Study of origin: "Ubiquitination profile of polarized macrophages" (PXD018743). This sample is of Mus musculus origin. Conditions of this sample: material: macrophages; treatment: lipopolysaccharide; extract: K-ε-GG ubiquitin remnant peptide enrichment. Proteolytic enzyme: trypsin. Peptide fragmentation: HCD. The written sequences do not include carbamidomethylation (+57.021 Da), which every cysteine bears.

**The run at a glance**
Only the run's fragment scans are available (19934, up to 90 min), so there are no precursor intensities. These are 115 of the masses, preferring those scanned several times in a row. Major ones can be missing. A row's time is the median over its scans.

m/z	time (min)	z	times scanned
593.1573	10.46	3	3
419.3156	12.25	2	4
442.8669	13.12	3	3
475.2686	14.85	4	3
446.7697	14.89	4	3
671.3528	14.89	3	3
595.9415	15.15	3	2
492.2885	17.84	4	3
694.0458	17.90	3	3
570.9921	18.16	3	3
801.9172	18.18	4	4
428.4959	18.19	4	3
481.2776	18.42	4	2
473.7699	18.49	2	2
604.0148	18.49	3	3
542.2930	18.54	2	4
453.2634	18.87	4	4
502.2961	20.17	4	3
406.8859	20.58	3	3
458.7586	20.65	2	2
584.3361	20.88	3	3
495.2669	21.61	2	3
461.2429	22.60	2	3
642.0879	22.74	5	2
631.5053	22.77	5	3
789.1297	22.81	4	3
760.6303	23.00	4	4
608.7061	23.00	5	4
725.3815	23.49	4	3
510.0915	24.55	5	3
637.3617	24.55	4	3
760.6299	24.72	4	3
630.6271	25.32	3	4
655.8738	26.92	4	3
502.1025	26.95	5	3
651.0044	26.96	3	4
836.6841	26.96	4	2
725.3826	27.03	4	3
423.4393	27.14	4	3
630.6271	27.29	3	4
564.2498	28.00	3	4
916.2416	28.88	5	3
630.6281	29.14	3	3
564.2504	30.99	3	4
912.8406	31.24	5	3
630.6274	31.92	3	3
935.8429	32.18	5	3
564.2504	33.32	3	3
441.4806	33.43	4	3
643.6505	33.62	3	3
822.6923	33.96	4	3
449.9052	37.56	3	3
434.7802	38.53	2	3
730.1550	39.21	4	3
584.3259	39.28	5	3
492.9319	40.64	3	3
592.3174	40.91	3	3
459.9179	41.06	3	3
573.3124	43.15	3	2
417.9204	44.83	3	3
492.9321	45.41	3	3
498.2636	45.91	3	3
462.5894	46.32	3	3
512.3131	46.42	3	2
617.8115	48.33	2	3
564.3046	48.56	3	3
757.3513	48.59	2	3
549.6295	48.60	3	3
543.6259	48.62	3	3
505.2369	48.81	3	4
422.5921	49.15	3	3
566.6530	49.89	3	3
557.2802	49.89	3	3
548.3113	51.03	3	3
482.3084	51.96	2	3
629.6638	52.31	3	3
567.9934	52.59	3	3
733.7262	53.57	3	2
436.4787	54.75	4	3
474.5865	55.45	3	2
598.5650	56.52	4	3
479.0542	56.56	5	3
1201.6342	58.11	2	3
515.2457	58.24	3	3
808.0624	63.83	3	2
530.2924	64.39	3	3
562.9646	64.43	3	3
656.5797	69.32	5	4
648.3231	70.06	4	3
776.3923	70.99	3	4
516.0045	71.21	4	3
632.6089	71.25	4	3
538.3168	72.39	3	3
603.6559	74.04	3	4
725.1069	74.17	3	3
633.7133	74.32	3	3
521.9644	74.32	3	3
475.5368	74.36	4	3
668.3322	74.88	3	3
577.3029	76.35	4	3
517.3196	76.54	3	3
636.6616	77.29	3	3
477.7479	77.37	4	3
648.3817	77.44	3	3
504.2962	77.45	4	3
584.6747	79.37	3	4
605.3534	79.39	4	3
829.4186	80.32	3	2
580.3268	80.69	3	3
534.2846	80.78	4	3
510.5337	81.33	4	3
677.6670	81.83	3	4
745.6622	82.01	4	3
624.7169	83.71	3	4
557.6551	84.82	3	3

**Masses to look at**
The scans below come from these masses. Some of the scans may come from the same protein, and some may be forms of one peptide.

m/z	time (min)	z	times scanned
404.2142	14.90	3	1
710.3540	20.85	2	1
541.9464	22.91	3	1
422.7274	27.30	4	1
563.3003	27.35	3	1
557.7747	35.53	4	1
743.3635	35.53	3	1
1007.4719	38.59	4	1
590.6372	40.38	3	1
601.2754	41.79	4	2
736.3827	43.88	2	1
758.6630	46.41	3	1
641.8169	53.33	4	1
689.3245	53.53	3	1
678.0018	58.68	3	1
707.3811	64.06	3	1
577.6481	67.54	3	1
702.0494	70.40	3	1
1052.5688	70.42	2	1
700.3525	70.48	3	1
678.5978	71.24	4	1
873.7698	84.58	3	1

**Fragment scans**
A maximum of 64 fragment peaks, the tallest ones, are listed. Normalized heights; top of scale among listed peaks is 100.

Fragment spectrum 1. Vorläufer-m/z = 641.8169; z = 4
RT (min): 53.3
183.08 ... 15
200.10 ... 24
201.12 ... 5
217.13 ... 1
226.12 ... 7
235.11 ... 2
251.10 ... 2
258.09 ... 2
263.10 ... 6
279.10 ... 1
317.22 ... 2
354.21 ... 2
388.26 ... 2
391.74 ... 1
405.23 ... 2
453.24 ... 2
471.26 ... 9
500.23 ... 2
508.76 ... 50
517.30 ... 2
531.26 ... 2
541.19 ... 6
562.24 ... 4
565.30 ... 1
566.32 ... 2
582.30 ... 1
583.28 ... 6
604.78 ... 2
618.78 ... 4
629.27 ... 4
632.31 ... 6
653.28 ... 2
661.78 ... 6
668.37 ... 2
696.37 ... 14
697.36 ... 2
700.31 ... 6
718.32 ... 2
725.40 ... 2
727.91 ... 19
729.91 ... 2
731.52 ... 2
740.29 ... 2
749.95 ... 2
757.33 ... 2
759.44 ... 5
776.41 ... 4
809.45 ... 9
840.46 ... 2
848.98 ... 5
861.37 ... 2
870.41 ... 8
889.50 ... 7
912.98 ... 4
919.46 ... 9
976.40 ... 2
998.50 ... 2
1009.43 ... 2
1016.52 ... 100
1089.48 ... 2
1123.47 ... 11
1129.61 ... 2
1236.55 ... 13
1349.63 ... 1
Call: AQFDYDPQKDNLIPCK(gg)EAGLK (confident, 99%)
From: 55 kDa erythrocyte membrane protein (Mpp1, P70290)
Labelled peaks:
ion	m/z
b2-NH3	183.08
b2	200.10
int(PQ)	226.12
int(FD-CO)	235.11
int(DY-CO)	251.10
int(PC)	258.09
int(FD)	263.10
int(DY)	279.10
y3	317.22
int(PQK)	354.21
y4	388.26
int(KDNL)	471.26
int(PCK(gg))	500.23
y8++	508.76
y5	517.30
int(FDYD)	541.19
y9++	565.30
int(PQKDN)	583.28
int(PCK(gg)E)	629.27
b11++	661.78
int(PQKDNL)	696.37
int(PCK(gg)EA)	700.31
b12++	718.32
b6	740.29
int(PCK(gg)EAG)	757.33
y6	759.44
y15++	912.98
y7	919.46
y8-H2O	998.50
y8	1016.52
y9	1129.61

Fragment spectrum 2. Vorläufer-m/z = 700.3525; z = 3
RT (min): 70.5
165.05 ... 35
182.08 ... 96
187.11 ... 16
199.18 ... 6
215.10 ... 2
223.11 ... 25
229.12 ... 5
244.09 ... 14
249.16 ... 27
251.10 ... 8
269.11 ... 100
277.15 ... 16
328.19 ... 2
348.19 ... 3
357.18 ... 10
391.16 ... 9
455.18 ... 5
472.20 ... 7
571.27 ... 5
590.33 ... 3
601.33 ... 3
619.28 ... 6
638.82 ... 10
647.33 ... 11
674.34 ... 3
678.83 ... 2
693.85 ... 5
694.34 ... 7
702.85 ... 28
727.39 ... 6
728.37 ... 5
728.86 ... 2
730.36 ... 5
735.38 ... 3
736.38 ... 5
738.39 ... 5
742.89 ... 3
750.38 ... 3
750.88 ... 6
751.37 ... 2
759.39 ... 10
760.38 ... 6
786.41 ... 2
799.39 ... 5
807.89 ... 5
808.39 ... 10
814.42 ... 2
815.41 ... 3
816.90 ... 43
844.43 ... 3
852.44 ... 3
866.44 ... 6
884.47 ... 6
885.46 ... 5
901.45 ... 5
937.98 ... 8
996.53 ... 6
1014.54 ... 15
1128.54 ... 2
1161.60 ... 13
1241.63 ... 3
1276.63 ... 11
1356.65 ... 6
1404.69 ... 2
Call: YLAK(gg)HSSIFDQLDVVSY (confident, 99%)
From: 55 kDa erythrocyte membrane protein (Mpp1, P70290)
Labelled peaks:
ion	m/z
y1	182.08
int(VS)	187.11
int(DV)	215.10
int(LD)	229.12
int(DQ)	244.09
a2	249.16
y2-H2O	251.10
y2	269.11
b2	277.15
int(LDV)	328.19
b3	348.19
int(DQL)	357.18
int(FDQ)	391.16
int(DQLD)	472.20
b4	590.33
b10++	638.82
parent-H2O+++	694.34
b11++	702.85
b5	727.39
b12-H2O++	750.38
b12-NH3++	750.88
b12++	759.39
b13-H2O++	807.89
b13-NH3++	808.39
b6	814.42
b13++	816.90
b14++	866.44
b7	901.45
b8-H2O	996.53
b8	1014.54
b9	1161.60
b10	1276.63
b11	1404.69

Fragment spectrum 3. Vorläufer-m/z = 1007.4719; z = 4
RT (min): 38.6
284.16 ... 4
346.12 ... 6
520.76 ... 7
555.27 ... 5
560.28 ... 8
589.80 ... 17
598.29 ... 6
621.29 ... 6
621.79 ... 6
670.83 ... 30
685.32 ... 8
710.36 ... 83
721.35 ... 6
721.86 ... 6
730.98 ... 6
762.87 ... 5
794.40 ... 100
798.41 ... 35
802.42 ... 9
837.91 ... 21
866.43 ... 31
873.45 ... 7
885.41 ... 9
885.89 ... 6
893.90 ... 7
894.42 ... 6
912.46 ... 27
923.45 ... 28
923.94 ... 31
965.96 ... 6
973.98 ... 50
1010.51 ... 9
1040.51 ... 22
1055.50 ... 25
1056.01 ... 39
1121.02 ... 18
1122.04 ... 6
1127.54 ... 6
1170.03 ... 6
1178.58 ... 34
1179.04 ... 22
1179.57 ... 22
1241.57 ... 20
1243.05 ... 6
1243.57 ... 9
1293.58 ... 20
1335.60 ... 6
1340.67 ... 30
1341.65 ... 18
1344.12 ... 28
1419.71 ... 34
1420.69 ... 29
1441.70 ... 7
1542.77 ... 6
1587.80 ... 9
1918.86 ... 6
Call: NRPETSLNQSNVTTEDMYTNGSPAPGSPAHAK(gg)GQEAR (confident, 99%)
From: 55 kDa erythrocyte membrane protein (Mpp1, P70290)
Labelled peaks:
ion	m/z
int(TED)	346.12
b9++	520.76
b10-H2O++	555.27
y5	560.28
y10++	589.80
b5	598.29
b11++	621.29
b11++ M+1	621.79
b12++	670.83
b6	685.32
y13++	710.36
b13++	721.35
b13++ M+1	721.86
b14-H2O++	762.87
y15++	794.40
b7	798.41
y6	802.42
y16++	837.91
y17++	866.43
y7	873.45
b16-NH3++	885.41
b16++	893.90
b8	912.46
y18++	923.45
y19++	973.98
y8	1010.51
b9	1040.51
y20++	1055.50
y20++ M+1	1056.01
y21++	1121.02
b10	1127.54
y22-NH3++	1170.03
b11	1241.57
y23++	1243.05
y24++	1293.58
y25-NH3++	1335.60
b12	1340.67
y25++	1344.12
y13	1419.71
b13	1441.70
b14	1542.77
y15	1587.80

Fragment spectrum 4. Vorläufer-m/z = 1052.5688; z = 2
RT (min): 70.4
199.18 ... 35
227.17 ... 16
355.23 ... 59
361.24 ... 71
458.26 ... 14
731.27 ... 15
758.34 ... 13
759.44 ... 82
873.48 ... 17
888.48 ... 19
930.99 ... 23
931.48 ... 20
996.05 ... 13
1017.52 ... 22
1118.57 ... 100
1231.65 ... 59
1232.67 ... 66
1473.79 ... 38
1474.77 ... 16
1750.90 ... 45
Call: LIQFEK(gg)ITEEPMGITLK (confident, 99%)
From: 55 kDa erythrocyte membrane protein (Mpp1, P70290)
Labelled peaks:
ion	m/z
a2	199.18
b2	227.17
b3	355.23
y3	361.24
y7	759.44
b6	873.48
y8	888.48
y15-NH3++	930.99
y9	1017.52
y10	1118.57
y11	1231.65
y12	1473.79

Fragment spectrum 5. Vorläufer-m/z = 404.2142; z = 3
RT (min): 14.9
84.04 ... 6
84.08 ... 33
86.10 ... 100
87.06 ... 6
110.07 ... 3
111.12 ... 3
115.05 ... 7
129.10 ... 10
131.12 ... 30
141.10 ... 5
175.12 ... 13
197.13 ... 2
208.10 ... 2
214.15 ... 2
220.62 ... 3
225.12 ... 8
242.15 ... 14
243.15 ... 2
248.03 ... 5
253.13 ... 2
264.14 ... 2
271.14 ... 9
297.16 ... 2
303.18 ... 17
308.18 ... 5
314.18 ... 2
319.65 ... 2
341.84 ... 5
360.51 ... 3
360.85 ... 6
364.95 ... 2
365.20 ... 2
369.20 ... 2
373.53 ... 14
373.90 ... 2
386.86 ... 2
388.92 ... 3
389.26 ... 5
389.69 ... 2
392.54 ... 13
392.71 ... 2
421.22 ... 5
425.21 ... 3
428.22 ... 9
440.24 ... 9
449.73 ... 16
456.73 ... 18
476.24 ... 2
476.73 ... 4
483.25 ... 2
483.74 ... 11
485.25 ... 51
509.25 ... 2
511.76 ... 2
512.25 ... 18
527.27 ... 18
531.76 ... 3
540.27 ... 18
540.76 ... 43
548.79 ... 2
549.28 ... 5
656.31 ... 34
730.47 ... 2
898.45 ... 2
Call: LQAK(gg)ESHQR (confident, 99%)
From: WD repeat-containing protein 43 (Wdr43, Q6ZQL4)
Labelled peaks:
ion	m/z
Imm-E-H2O	84.04
Imm-L/I	86.10
Imm-H	110.07
y1	175.12
a2	214.15
y3++	220.62
b2-NH3	225.12
b2	242.15
y4++	264.14
y2	303.18
int(AK(gg))	314.18
y5-H2O++	319.65
y3	440.24
y6++	449.73
y7-H2O++	476.24
y7-NH3++	476.73
y7++	485.25
y4	527.27
y8-H2O++	540.27
y8-NH3++	540.76
y8++	549.28
y5	656.31
y6	898.45

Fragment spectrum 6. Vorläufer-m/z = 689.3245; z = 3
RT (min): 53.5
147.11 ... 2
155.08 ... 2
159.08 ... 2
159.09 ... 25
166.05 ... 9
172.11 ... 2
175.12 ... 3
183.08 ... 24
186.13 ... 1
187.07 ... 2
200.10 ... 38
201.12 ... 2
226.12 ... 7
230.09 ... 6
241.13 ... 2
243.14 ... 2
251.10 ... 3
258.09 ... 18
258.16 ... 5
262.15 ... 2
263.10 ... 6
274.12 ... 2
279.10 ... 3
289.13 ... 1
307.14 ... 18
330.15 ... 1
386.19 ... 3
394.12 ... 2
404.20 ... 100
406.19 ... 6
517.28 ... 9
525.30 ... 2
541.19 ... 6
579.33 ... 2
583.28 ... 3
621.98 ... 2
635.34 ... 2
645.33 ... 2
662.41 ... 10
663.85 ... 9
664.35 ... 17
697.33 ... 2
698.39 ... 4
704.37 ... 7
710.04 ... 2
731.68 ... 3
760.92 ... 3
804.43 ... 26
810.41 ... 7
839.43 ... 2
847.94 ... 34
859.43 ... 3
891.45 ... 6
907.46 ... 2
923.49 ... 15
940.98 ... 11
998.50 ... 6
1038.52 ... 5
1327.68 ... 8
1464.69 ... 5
Call: AQFDYDPQK(gg)DNLIPCK (probable, 90%)
From: 55 kDa erythrocyte membrane protein (Mpp1, P70290)
Labelled peaks:
ion	m/z
y1	147.11
a2	172.11
b2-NH3	183.08
b2	200.10
int(PQ)	226.12
int(PC-CO)	230.09
int(DY-CO)	251.10
int(PC)	258.09
int(FD)	263.10
int(DY)	279.10
y2-H2O	289.13
y2	307.14
b3-NH3	330.15
y3-H2O	386.19
int(DYD)	394.12
y3	404.20
y4	517.28
int(FDYD)	541.19
int(DPQK(gg))	583.28
y10++	663.85
int(PQK(gg)DNL)	810.41
y7	859.43

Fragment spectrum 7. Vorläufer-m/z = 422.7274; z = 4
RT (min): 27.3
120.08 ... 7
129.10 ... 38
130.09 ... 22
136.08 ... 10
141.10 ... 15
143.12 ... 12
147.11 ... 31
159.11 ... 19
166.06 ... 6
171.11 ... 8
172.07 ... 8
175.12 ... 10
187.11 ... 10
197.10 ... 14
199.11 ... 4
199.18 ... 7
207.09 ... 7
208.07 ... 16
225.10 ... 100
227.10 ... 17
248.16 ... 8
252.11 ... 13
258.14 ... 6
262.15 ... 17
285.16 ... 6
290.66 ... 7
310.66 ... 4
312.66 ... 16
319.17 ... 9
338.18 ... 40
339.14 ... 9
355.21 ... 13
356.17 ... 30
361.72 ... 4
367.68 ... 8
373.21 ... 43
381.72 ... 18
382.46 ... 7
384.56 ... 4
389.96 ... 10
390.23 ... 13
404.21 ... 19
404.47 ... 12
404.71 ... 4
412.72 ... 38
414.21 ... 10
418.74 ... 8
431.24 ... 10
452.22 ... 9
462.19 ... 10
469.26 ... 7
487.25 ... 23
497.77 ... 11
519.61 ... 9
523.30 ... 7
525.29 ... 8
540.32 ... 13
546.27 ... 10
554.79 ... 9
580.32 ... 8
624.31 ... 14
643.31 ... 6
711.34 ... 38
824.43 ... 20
Call: SHIK(gg)NGLLSHNPEK (confident, 99%)
From: 55 kDa erythrocyte membrane protein (Mpp1, P70290)
Labelled peaks:
ion	m/z
y1-H2O	129.10
y1-NH3	130.09
int(GL-CO)	143.12
y1	147.11
int(GL)	171.11
int(NG)	172.07
y3++	187.11
a2	197.10
int(PE-CO)	199.11
b2-H2O	207.09
b2	225.10
int(PE)	227.10
int(HN)	252.11
y2-H2O	258.14
int(NGL)	285.16
b4++	290.66
y5++	312.66
b3	338.18
int(SHN)	339.14
y6++	356.17
b6-NH3++	367.68
y3	373.21
y7++	412.72
int(LSHN)	452.22
y8++	469.26
y4	487.25
y9++	497.77
y10++	554.79
b4	580.32
y5	624.31
y6	711.34
y7	824.43

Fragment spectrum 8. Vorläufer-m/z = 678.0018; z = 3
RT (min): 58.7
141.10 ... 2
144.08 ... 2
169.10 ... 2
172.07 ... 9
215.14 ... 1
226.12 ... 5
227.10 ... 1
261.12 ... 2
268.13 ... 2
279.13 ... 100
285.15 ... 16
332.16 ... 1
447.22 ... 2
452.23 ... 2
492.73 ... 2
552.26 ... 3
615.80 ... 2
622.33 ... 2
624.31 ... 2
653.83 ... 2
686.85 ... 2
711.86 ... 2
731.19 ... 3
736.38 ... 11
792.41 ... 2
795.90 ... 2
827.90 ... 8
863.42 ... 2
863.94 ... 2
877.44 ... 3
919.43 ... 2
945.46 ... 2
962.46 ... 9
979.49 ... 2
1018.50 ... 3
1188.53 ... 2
Call: NGLLSHNPEK(gg)FAYPAPY (confident, 99%)
From: 55 kDa erythrocyte membrane protein (Mpp1, P70290)
Labelled peaks:
ion	m/z
int(PA-CO)	141.10
a2	144.08
int(PA)	169.10
b2	172.07
int(PE)	227.10
y2-H2O	261.12
b3-NH3	268.13
y2	279.13
b3	285.15
y3-H2O	332.16
y4	447.22
int(LSHN)	452.23
b6	622.33
int(K(gg)FAY)	624.31
b12++	711.86
b7	736.38
b15++	877.44
b9	962.46

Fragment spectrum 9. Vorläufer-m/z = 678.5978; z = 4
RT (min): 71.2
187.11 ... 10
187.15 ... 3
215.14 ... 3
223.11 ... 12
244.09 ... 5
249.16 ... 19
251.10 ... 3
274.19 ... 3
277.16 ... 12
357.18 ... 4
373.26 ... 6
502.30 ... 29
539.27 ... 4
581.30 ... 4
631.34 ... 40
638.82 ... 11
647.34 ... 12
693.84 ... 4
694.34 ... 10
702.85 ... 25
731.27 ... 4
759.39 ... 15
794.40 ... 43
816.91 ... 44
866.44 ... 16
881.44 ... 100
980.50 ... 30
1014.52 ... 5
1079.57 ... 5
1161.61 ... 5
Compared with scan 2, the neutral mass is about 612.33 Da heavier. The peaks in common include that scan's b2, b8, b9, b10++, b11++, b12++, b13++ and b14++. Moved by the same mass: scan 2's y1 to 794.40 (y6 here), y2 to 881.44 (y7 here).
Call: YLAK(gg)HSSIFDQLDVVSYEEVVR (confident, 99%)
From: 55 kDa erythrocyte membrane protein (Mpp1, P70290)
Labelled peaks:
ion	m/z
int(VS)	187.11
int(SY-CO)	223.11
int(DQ)	244.09
a2	249.16
int(SY)	251.10
y2	274.19
b2	277.16
int(DQL)	357.18
y3	373.26
y4	502.30
b9++	581.30
y5	631.34
b10++	638.82
b11-H2O++	693.84
b11-NH3++	694.34
b11++	702.85
b12++	759.39
y6	794.40
b13++	816.91
b14++	866.44
y7	881.44
y8	980.50
b8	1014.52
y9	1079.57
b9	1161.61

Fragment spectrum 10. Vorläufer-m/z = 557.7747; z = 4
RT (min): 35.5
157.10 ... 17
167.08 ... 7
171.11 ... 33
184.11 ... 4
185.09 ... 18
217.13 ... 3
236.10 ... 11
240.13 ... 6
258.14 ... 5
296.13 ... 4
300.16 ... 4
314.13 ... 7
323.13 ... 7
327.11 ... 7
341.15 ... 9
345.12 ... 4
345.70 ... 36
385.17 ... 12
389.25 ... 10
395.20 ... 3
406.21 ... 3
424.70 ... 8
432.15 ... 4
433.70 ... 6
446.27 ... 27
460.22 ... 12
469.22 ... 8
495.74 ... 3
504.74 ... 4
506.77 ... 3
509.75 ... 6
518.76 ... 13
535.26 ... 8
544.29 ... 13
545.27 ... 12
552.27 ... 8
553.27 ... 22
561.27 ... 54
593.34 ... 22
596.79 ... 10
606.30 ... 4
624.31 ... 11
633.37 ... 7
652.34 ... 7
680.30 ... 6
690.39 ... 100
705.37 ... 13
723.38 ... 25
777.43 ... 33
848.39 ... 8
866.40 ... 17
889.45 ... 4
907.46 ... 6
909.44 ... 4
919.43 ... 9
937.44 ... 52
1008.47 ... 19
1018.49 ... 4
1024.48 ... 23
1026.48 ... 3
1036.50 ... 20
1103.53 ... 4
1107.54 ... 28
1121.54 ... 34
Call: VASVAHSAPSEAPSCSPFGK(gg)K (confident, 99%)
From: 55 kDa erythrocyte membrane protein (Mpp1, P70290)
Labelled peaks:
ion	m/z
int(PS-CO)	157.10
int(PS-H2O)	167.08
b2	171.11
int(PS)	185.09
b3-H2O	240.13
b3	258.14
int(PSE-H2O)	296.13
int(PSE)	314.13
int(PSC-H2O)	327.11
int(PSC)	345.12
y5++	345.70
int(APSE)	385.17
y2	389.25
int(SVAH)	395.20
int(PSCS)	432.15
y3	446.27
b11-H2O++	509.75
b11++	518.76
int(PFGK(gg))	544.29
b12-H2O++	545.27
y9-H2O++	552.27
parent-H2O++++	553.27
y9++	561.27
y4	593.34
y10++	596.79
b7	652.34
y5	690.39
b8-H2O	705.37
b8	723.38
y6	777.43
b10-H2O	889.45
b10	907.46
b11-H2O	1018.49
y8	1024.48
b11	1036.50
y9-H2O	1103.53
b12	1107.54
y9	1121.54

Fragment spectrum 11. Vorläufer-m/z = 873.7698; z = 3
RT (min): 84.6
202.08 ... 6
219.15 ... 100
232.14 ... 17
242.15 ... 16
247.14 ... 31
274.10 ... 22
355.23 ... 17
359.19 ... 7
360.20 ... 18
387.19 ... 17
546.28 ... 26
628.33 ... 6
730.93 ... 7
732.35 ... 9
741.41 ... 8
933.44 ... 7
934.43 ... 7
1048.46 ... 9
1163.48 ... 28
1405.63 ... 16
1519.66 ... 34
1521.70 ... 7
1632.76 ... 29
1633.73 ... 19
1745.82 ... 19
Call: FVTGDIIQIINK(gg)DDSNWWQGR (confident, 99%)
From: 55 kDa erythrocyte membrane protein (Mpp1, P70290)
Labelled peaks:
ion	m/z
int(SN)	202.08
a2	219.15
y2	232.14
int(IQ)	242.15
b2	247.14
int(TGD)	274.10
int(IIQ)	355.23
y3	360.20
int(TGDI)	387.19
y4	546.28
y5	732.35
y7	933.44
y8	1048.46
y9	1163.48
y10	1405.63
y11	1519.66
y12	1632.76
y13	1745.82

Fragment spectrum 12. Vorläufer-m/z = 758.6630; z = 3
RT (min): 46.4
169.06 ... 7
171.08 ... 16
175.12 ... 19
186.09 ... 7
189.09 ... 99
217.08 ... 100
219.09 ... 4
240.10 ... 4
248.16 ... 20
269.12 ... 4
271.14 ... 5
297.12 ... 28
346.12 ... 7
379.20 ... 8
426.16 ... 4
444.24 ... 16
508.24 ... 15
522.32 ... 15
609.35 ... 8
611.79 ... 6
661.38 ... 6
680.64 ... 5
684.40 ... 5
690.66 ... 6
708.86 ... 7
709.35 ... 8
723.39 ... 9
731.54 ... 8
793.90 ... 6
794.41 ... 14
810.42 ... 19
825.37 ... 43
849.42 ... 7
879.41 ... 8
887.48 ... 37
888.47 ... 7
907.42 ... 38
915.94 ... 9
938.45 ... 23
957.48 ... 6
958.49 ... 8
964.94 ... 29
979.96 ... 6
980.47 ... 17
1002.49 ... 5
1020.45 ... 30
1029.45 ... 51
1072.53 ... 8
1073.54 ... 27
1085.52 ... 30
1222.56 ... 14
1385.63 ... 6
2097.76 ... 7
Call: SEEDGK(gg)EYHFISTEEMTK (probable, 90%)
From: 55 kDa erythrocyte membrane protein (Mpp1, P70290)
Labelled peaks:
ion	m/z
a2	189.09
b2	217.08
y2	248.16
b3	346.12
y3	379.20
y4	508.24
y10++	611.79
y7	825.37
y14++	907.42
y8	938.45
y15++	964.94
y16-H2O++	1020.45
y16++	1029.45
y9	1085.52
y10	1222.56
y11	1385.63

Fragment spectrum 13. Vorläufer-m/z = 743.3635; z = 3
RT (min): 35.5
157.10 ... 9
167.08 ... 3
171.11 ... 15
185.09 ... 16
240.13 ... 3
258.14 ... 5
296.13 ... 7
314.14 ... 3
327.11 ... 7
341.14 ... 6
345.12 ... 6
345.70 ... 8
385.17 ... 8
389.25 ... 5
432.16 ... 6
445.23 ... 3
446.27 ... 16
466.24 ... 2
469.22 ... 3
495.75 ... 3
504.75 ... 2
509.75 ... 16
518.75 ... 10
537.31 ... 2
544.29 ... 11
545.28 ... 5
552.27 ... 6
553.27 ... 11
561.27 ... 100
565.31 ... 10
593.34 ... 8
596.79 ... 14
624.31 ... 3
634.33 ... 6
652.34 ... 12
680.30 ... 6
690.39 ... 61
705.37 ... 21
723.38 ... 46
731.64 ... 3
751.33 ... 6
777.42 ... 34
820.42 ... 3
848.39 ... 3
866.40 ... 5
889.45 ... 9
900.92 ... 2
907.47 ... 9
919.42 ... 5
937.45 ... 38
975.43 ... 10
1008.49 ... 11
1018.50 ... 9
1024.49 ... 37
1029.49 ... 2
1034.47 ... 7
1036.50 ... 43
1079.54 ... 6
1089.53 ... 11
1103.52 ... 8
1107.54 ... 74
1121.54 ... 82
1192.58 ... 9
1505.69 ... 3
The same neutral mass as scan 10, in a different charge state and at about the same time. Recurring here: that scan's y4, y5, y5++, y6, y8, y9, y9++ and y10++.
Call: VASVAHSAPSEAPSCSPFGK(gg)K (confident, 99%)
From: 55 kDa erythrocyte membrane protein (Mpp1, P70290)
Labelled peaks:
ion	m/z
int(PS-CO)	157.10
int(PS-H2O)	167.08
b2	171.11
int(PS)	185.09
b3-H2O	240.13
b3	258.14
int(PSE-H2O)	296.13
int(PSE)	314.14
int(PSC-H2O)	327.11
int(PSC)	345.12
y5++	345.70
int(APSE)	385.17
y2	389.25
int(PSCS)	432.16
b10-H2O++	445.23
y3	446.27
b11-H2O++	509.75
b11++	518.75
a6	537.31
int(PFGK(gg))	544.29
y9-H2O++	552.27
y9++	561.27
b6	565.31
y4	593.34
y10++	596.79
b7-H2O	634.33
b7	652.34
y5	690.39
b8-H2O	705.37
b8	723.38
y6	777.42
b10-H2O	889.45
y16++	900.92
b10	907.47
y7	937.45
b11-H2O	1018.50
y8	1024.49
y19++	1029.49
b11	1036.50
a12	1079.54
b12-H2O	1089.53
y9-H2O	1103.52
b12	1107.54
y9	1121.54
y10	1192.58

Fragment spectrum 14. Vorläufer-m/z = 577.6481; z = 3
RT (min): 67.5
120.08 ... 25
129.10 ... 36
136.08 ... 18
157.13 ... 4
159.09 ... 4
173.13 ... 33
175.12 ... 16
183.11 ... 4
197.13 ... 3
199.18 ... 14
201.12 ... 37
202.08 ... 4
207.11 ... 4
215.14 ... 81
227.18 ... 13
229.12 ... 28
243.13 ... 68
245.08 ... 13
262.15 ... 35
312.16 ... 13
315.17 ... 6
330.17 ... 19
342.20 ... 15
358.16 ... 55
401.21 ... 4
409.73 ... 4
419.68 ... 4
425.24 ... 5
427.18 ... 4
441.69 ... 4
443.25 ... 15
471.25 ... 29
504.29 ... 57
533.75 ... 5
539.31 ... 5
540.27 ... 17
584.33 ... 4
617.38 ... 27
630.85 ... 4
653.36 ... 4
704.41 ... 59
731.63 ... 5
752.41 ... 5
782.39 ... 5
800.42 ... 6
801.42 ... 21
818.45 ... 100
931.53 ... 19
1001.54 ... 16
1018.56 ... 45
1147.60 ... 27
Call: LEDILESINSIK(gg)SR (confident, 99%)
From: Transmembrane emp24 domain-containing protein 5 (Tmed5, Q9CXE7)
Labelled peaks:
ion	m/z
int(SI-CO)	173.13
y1	175.12
int(SI-H2O)	183.11
int(IL-CO)	199.18
int(SI)	201.12
int(NS)	202.08
a2	215.14
int(IL)	227.18
int(DI)	229.12
b2	243.13
int(ED)	245.08
y2	262.15
int(SIN)	315.17
a3	330.17
int(DIL)	342.20
b3	358.16
y6-NH3++	401.21
y6++	409.73
a4	443.25
b4	471.25
y3	504.29
b5	584.33
y4	617.38
y10++	630.85
y5	704.41
b7-H2O	782.39
y6-NH3	801.42
y6	818.45
y7	931.53
y8-NH3	1001.54
y8	1018.56
y9	1147.60

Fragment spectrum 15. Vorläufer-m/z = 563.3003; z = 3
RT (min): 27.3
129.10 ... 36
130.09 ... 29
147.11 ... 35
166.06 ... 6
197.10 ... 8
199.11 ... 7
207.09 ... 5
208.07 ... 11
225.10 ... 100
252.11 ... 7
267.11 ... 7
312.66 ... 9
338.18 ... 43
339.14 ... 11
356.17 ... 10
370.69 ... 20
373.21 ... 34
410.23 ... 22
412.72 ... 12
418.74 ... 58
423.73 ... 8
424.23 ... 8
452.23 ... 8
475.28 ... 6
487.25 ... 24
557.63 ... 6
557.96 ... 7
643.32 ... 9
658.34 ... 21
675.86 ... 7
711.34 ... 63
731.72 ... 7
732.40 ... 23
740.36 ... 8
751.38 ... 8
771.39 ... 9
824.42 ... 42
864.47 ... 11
Same neutral mass as scan 7, in a different charge state and at about the same time. The peaks in common include scan 7's y1, y3, y4, y5++, y6, y6++, y7 and y7++.
Call: SHIK(gg)NGLLSHNPEK (confident, 99%)
From: 55 kDa erythrocyte membrane protein (Mpp1, P70290)
Labelled peaks:
ion	m/z
y1-H2O	129.10
y1-NH3	130.09
y1	147.11
a2	197.10
b2-H2O	207.09
b2	225.10
int(HN)	252.11
y5++	312.66
b3	338.18
int(SHN)	339.14
y6++	356.17
y3	373.21
y7++	412.72
b7-H2O++	423.73
b7-NH3++	424.23
int(LSHN)	452.23
y4	487.25
parent-NH3+++	557.63
parent-NH3+++ M+1	557.96
b11++	658.34
y11++	675.86
y6	711.34
y12++	732.40
b6	751.38
b13++	771.39
y7	824.42
b7	864.47

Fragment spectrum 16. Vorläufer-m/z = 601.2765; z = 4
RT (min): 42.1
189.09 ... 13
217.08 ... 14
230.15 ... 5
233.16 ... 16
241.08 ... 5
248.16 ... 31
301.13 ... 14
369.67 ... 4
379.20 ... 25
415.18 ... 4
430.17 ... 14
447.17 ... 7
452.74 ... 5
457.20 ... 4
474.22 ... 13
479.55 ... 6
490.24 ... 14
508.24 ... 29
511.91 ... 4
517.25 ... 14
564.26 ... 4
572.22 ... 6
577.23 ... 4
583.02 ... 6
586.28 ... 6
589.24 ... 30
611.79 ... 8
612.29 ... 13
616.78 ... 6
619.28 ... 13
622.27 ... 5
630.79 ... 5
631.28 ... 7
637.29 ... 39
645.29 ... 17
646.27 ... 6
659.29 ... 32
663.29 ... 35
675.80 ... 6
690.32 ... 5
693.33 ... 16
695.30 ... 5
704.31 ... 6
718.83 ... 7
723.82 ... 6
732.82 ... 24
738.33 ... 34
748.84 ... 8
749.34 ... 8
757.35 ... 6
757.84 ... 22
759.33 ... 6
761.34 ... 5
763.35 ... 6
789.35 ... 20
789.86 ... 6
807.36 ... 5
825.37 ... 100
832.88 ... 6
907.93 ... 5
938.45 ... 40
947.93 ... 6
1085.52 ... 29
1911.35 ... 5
Against scan 12, this peptide measures about 128.11 Da heavier. Shared peaks include scan 12's y2, y3, y4, y7, y8, y9 and y10++.
Call: KSEEDGK(gg)EYHFISTEEMTK (confident, 99%)
From: 55 kDa erythrocyte membrane protein (Mpp1, P70290)
Labelled peaks:
ion	m/z
int(ST)	189.09
int(SE)	217.08
y2-H2O	230.15
y2	248.16
int(YH)	301.13
y6++	369.67
y3	379.20
int(EYH)	430.17
int(STEE)	447.17
b4-NH3	457.20
b4	474.22
y4-H2O	490.24
y4	508.24
b5-NH3	572.22
y13+++	586.28
b5	589.24
y10++	611.79
y5-H2O	619.28
y5	637.29
b6	646.27
b10++	659.29
y11++	693.33
b11-H2O++	723.82
b11++	732.82
y6	738.33
y12-H2O++	748.84
y12-H2O++ M+1	749.34
y12++	757.84
y7-H2O	807.36
y7	825.37
b13++	832.88
y8	938.45
b15++	947.93
y9	1085.52

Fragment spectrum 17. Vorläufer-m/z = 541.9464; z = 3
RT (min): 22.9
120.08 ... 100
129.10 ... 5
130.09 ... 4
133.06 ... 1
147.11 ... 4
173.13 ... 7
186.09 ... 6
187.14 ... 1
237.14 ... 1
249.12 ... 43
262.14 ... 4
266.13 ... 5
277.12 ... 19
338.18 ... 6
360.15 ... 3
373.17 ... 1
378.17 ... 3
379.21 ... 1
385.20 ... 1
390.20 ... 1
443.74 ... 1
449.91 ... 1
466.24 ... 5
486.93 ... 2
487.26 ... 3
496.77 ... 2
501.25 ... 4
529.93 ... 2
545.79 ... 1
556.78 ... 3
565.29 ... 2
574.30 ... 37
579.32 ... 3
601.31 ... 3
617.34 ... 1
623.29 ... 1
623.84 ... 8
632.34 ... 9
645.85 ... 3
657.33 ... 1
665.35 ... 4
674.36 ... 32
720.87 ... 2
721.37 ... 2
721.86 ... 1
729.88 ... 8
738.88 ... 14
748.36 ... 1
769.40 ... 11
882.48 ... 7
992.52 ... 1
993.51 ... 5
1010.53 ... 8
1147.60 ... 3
Call: FETVHQIHK(gg)QDK (confident, 99%)
From: 55 kDa erythrocyte membrane protein (Mpp1, P70290)
Labelled peaks:
ion	m/z
Imm-F	120.08
y1-H2O	129.10
y1-NH3	130.09
y1	147.11
int(VH)	237.14
a2	249.12
y2	262.14
int(HQ)	266.13
b2	277.12
int(TVH)	338.18
b3-H2O	360.15
y3-NH3	373.17
b3	378.17
int(HQI)	379.21
y5++	385.20
y3	390.20
y10+++	449.91
int(TVHQ)	466.24
y7-H2O++	496.77
y8-H2O++	565.29
y8++	574.30
int(HK(gg)QD)	623.29
y9++	623.84
y4	632.34
y10-H2O++	665.35
y10++	674.36
y11-H2O++	729.88
y11++	738.88
y5	769.40
y6	882.48
y7-H2O	992.52
y7-NH3	993.51
y7	1010.53
y8	1147.60

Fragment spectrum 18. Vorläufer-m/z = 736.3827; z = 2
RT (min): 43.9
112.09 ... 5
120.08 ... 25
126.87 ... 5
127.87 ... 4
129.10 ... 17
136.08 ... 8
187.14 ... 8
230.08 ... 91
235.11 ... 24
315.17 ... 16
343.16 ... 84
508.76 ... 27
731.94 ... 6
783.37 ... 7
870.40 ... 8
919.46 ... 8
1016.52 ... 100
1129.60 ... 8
Compared with scan 1, the neutral mass is about 1092.49 Da lighter. Shared peaks include scan 1's y7, y8, y8++ and y9.
Call: DNLIPCK(gg)EAGLK (probable, 90%)
From: 55 kDa erythrocyte membrane protein (Mpp1, P70290) (or a close relative)
Labelled peaks:
ion	m/z
y1-H2O	129.10
b2	230.08
a3	315.17
b3	343.16
y8++	508.76
y7	919.46
y8	1016.52
y9	1129.60

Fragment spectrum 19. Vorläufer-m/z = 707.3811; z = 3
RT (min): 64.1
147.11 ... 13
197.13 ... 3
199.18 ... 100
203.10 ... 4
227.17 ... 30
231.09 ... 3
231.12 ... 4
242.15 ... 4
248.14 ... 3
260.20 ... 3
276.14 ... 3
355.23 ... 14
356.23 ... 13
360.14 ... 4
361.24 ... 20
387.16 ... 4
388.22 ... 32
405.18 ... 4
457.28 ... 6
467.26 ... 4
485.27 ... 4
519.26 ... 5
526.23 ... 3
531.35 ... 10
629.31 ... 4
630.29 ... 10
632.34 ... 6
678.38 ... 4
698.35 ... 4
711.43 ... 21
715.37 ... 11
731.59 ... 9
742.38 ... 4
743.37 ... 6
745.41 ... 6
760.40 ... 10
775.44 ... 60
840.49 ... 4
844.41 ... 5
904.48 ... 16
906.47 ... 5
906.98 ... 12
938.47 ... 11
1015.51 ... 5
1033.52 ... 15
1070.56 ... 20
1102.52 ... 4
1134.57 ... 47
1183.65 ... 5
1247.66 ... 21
Compared with scan 4, the neutral mass is about 16.00 Da heavier. The peaks in common include that scan's b2, b3 and y3. Moved by the same mass: scan 4's y7 to 775.44, y8 to 904.48, y9 to 1033.52, y10 to 1134.57, y11 to 1247.66.
Call: LIQFEK(gg)ITEEPM(ox)GITLK (confident, 99%)
From: 55 kDa erythrocyte membrane protein (Mpp1, P70290)
Labelled peaks:
ion	m/z
y1	147.11
a2	199.18
int(TE-CO)	203.10
b2	227.17
int(TE)	231.09
int(IQ)	242.15
int(QF-CO)	248.14
y2	260.20
int(QF)	276.14
b3	355.23
int(K(gg)I)	356.23
int(TEE)	360.14
y3	361.24
y7++	388.22
int(QFE)	405.18
int(K(gg)IT)	457.28
b4-NH3	485.27
int(FEK(gg))	519.26
y5	531.35
int(FEK(gg)I)	632.34
y6	678.38
y7-CH4SO	711.43
y12++	745.41
y7	775.44
y8	904.48
y15-H2O++	938.47
y9-H2O	1015.51
y9	1033.52
y10-CH4SO	1070.56
y10	1134.57
y11-CH4SO	1183.65
y11	1247.66

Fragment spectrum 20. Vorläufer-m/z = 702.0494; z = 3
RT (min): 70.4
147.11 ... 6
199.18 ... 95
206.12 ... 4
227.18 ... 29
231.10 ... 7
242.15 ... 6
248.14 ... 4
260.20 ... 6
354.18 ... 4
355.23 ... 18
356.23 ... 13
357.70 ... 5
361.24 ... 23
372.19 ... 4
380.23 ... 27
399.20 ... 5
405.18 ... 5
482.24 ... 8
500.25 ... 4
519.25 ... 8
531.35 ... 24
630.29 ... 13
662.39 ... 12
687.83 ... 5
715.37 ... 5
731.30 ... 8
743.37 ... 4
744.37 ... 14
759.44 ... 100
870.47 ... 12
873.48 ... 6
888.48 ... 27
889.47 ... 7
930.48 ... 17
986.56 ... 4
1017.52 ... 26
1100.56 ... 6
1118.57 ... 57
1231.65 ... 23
Same neutral mass as scan 4, at another charge and at about the same time. Shared peaks include that scan's b3, b6, y3, y7, y8, y9, y10 and y11.
Call: LIQFEK(gg)ITEEPMGITLK (confident, 99%)
From: 55 kDa erythrocyte membrane protein (Mpp1, P70290)
Labelled peaks:
ion	m/z
y1	147.11
a2	199.18
b2	227.18
int(TE)	231.10
int(IQ)	242.15
y2	260.20
int(EK(gg)-H2O)	354.18
b3	355.23
int(K(gg)I)	356.23
y3	361.24
int(EK(gg))	372.19
y7++	380.23
int(QFE)	405.18
int(PMGIT)	500.25
int(FEK(gg))	519.25
y5	531.35
y6	662.39
y7	759.44
y8-H2O	870.47
b6	873.48
y8	888.48
y15-H2O++	930.48
b7	986.56
y9	1017.52
y10-H2O	1100.56
y10	1118.57
y11	1231.65

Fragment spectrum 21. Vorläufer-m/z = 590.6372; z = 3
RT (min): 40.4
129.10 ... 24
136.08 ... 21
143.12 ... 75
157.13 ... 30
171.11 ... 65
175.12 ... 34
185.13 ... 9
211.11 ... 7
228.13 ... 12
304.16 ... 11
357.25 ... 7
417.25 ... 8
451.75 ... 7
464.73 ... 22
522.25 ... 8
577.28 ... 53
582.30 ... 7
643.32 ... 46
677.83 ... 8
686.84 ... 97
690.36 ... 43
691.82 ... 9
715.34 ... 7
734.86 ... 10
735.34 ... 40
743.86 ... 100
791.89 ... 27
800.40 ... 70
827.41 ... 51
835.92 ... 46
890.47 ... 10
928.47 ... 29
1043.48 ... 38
Call: VALNSK(gg)DTHICLER (confident, 99%)
From: WD repeat-containing protein 43 (Wdr43, Q6ZQL4)
Labelled peaks:
ion	m/z
a2	143.12
int(AL-CO)	157.13
b2	171.11
y1	175.12
int(AL)	185.13
int(LN)	228.13
y2	304.16
y3	417.25
y7++	464.73
y8++	522.25
y4	577.28
y9++	643.32
y10-H2O++	677.83
y10++	686.84
y5	690.36
y11-H2O++	734.86
y11-NH3++	735.34
y11++	743.86
y12-NH3++	791.89
y12++	800.40
y6	827.41
y13++	835.92
y7	928.47
y8	1043.48

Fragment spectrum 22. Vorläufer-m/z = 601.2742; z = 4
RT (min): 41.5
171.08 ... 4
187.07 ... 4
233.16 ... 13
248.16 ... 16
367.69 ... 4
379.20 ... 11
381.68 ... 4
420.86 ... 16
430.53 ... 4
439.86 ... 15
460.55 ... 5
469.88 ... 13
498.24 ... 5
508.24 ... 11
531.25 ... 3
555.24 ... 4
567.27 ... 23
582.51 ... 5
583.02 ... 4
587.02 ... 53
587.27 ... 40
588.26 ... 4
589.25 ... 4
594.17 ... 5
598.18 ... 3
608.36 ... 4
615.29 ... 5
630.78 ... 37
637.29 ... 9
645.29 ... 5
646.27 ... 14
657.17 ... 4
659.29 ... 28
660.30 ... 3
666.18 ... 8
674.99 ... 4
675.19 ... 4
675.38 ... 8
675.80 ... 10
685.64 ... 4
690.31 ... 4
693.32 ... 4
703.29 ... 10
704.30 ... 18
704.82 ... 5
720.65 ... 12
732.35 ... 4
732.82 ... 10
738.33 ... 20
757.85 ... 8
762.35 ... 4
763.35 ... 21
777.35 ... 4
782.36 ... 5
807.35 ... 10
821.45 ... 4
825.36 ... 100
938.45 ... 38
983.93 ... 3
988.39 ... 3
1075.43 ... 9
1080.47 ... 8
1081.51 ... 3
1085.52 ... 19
The same precursor as scan 16. A modification may sit on another residue here, which would move the fragments between the two sites. Recurring here: that scan's y4, y5, y6, y7, y8, y9, y11++ and y12++.
Call: K(gg)SEEDGKEYHFISTEEMTK (likely, 80%) / KSEEDGK(gg)EYHFISTEEMTK (unlikely, 20%)
These differ only in where the modification sits.
From: 55 kDa erythrocyte membrane protein (Mpp1, P70290)
Labelled peaks (best match):
ion	m/z
y2	248.16
y3	379.20
b10+++	439.86
y4	508.24
y14+++	567.27
b4	588.26
y5	637.29
b10++	659.29
y11++	693.32
b5	703.29
y18+++	720.65
b11++	732.82
y6	738.33
y12++	757.85
y7-H2O	807.35
y7	825.36
y8	938.45
y18++	1080.47
y9	1085.52

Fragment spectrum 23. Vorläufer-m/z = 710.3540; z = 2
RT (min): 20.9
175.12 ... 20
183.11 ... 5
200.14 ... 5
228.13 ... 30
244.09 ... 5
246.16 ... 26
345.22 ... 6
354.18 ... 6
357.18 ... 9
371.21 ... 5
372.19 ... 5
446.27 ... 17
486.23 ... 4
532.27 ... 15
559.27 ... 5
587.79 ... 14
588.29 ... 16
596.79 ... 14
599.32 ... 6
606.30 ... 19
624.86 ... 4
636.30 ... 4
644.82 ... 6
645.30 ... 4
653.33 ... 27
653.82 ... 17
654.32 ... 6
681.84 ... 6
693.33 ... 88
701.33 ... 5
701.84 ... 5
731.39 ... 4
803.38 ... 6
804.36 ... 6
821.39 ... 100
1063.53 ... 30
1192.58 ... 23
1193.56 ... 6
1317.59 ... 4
Call: LNEK(gg)QSCTVAR (confident, 99%)
From: 55 kDa erythrocyte membrane protein (Mpp1, P70290)
Labelled peaks:
ion	m/z
y1	175.12
a2	200.14
b2	228.13
int(NE)	244.09
y2	246.16
y3	345.22
int(EK(gg)-H2O)	354.18
b3	357.18
int(K(gg)Q)	371.21
int(EK(gg))	372.19
y4	446.27
int(NEK(gg))	486.23
y8++	532.27
y9++	596.79
b4	599.32
y5	606.30
y10-NH3++	645.30
y6	693.33
parent-NH3++	701.84
y7-H2O	803.38
y7-NH3	804.36
y7	821.39
y8	1063.53
y9	1192.58

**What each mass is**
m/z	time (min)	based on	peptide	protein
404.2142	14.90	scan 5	LQAK(gg)ESHQR	Wdr43
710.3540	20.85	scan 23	LNEK(gg)QSCTVAR	Mpp1
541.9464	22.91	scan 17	FETVHQIHK(gg)QDK	Mpp1
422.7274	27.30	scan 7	SHIK(gg)NGLLSHNPEK	Mpp1
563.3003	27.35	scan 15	SHIK(gg)NGLLSHNPEK	Mpp1
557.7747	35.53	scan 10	VASVAHSAPSEAPSCSPFGK(gg)K	Mpp1
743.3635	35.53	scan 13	VASVAHSAPSEAPSCSPFGK(gg)K	Mpp1
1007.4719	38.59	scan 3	NRPETSLNQSNVTTEDMYTNGSPAPGSPAHAK(gg)GQEAR	Mpp1
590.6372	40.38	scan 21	VALNSK(gg)DTHICLER	Wdr43
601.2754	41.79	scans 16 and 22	KSEEDGK(gg)EYHFISTEEMTK	Mpp1
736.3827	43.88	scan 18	DNLIPCK(gg)EAGLK	Mpp1 (or a close relative)
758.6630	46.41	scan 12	SEEDGK(gg)EYHFISTEEMTK	Mpp1
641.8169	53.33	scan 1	AQFDYDPQKDNLIPCK(gg)EAGLK	Mpp1
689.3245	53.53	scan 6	AQFDYDPQK(gg)DNLIPCK	Mpp1
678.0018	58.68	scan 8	NGLLSHNPEK(gg)FAYPAPY	Mpp1
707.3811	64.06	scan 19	LIQFEK(gg)ITEEPM(ox)GITLK	Mpp1
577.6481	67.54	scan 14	LEDILESINSIK(gg)SR	Tmed5
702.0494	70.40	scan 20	LIQFEK(gg)ITEEPMGITLK	Mpp1
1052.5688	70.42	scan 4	LIQFEK(gg)ITEEPMGITLK	Mpp1
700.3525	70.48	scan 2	YLAK(gg)HSSIFDQLDVVSY	Mpp1
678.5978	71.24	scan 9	YLAK(gg)HSSIFDQLDVVSYEEVVR	Mpp1
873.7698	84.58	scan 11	FVTGDIIQIINK(gg)DDSNWWQGR	Mpp1

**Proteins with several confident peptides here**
- Scans 1, 2, 3, 4, 6, 7, 8, 9, 10, 11, 12, 13, 15, 16, 17, 18, 19, 20, 22 and 23: 15 peptides of 55 kDa erythrocyte membrane protein (Mpp1, P70290). These scans cover residues 31-67, 71-98, 165-206, 228-248, 255-276, 296-316, 323-341 and 363-374 of its 466 residues. 1 of the peptides could also come from a close relative.
- Scans 5 and 21: 2 peptides of WD repeat-containing protein 43 (Wdr43, Q6ZQL4). These scans cover residues 72-80 and 361-374 of its 677 residues.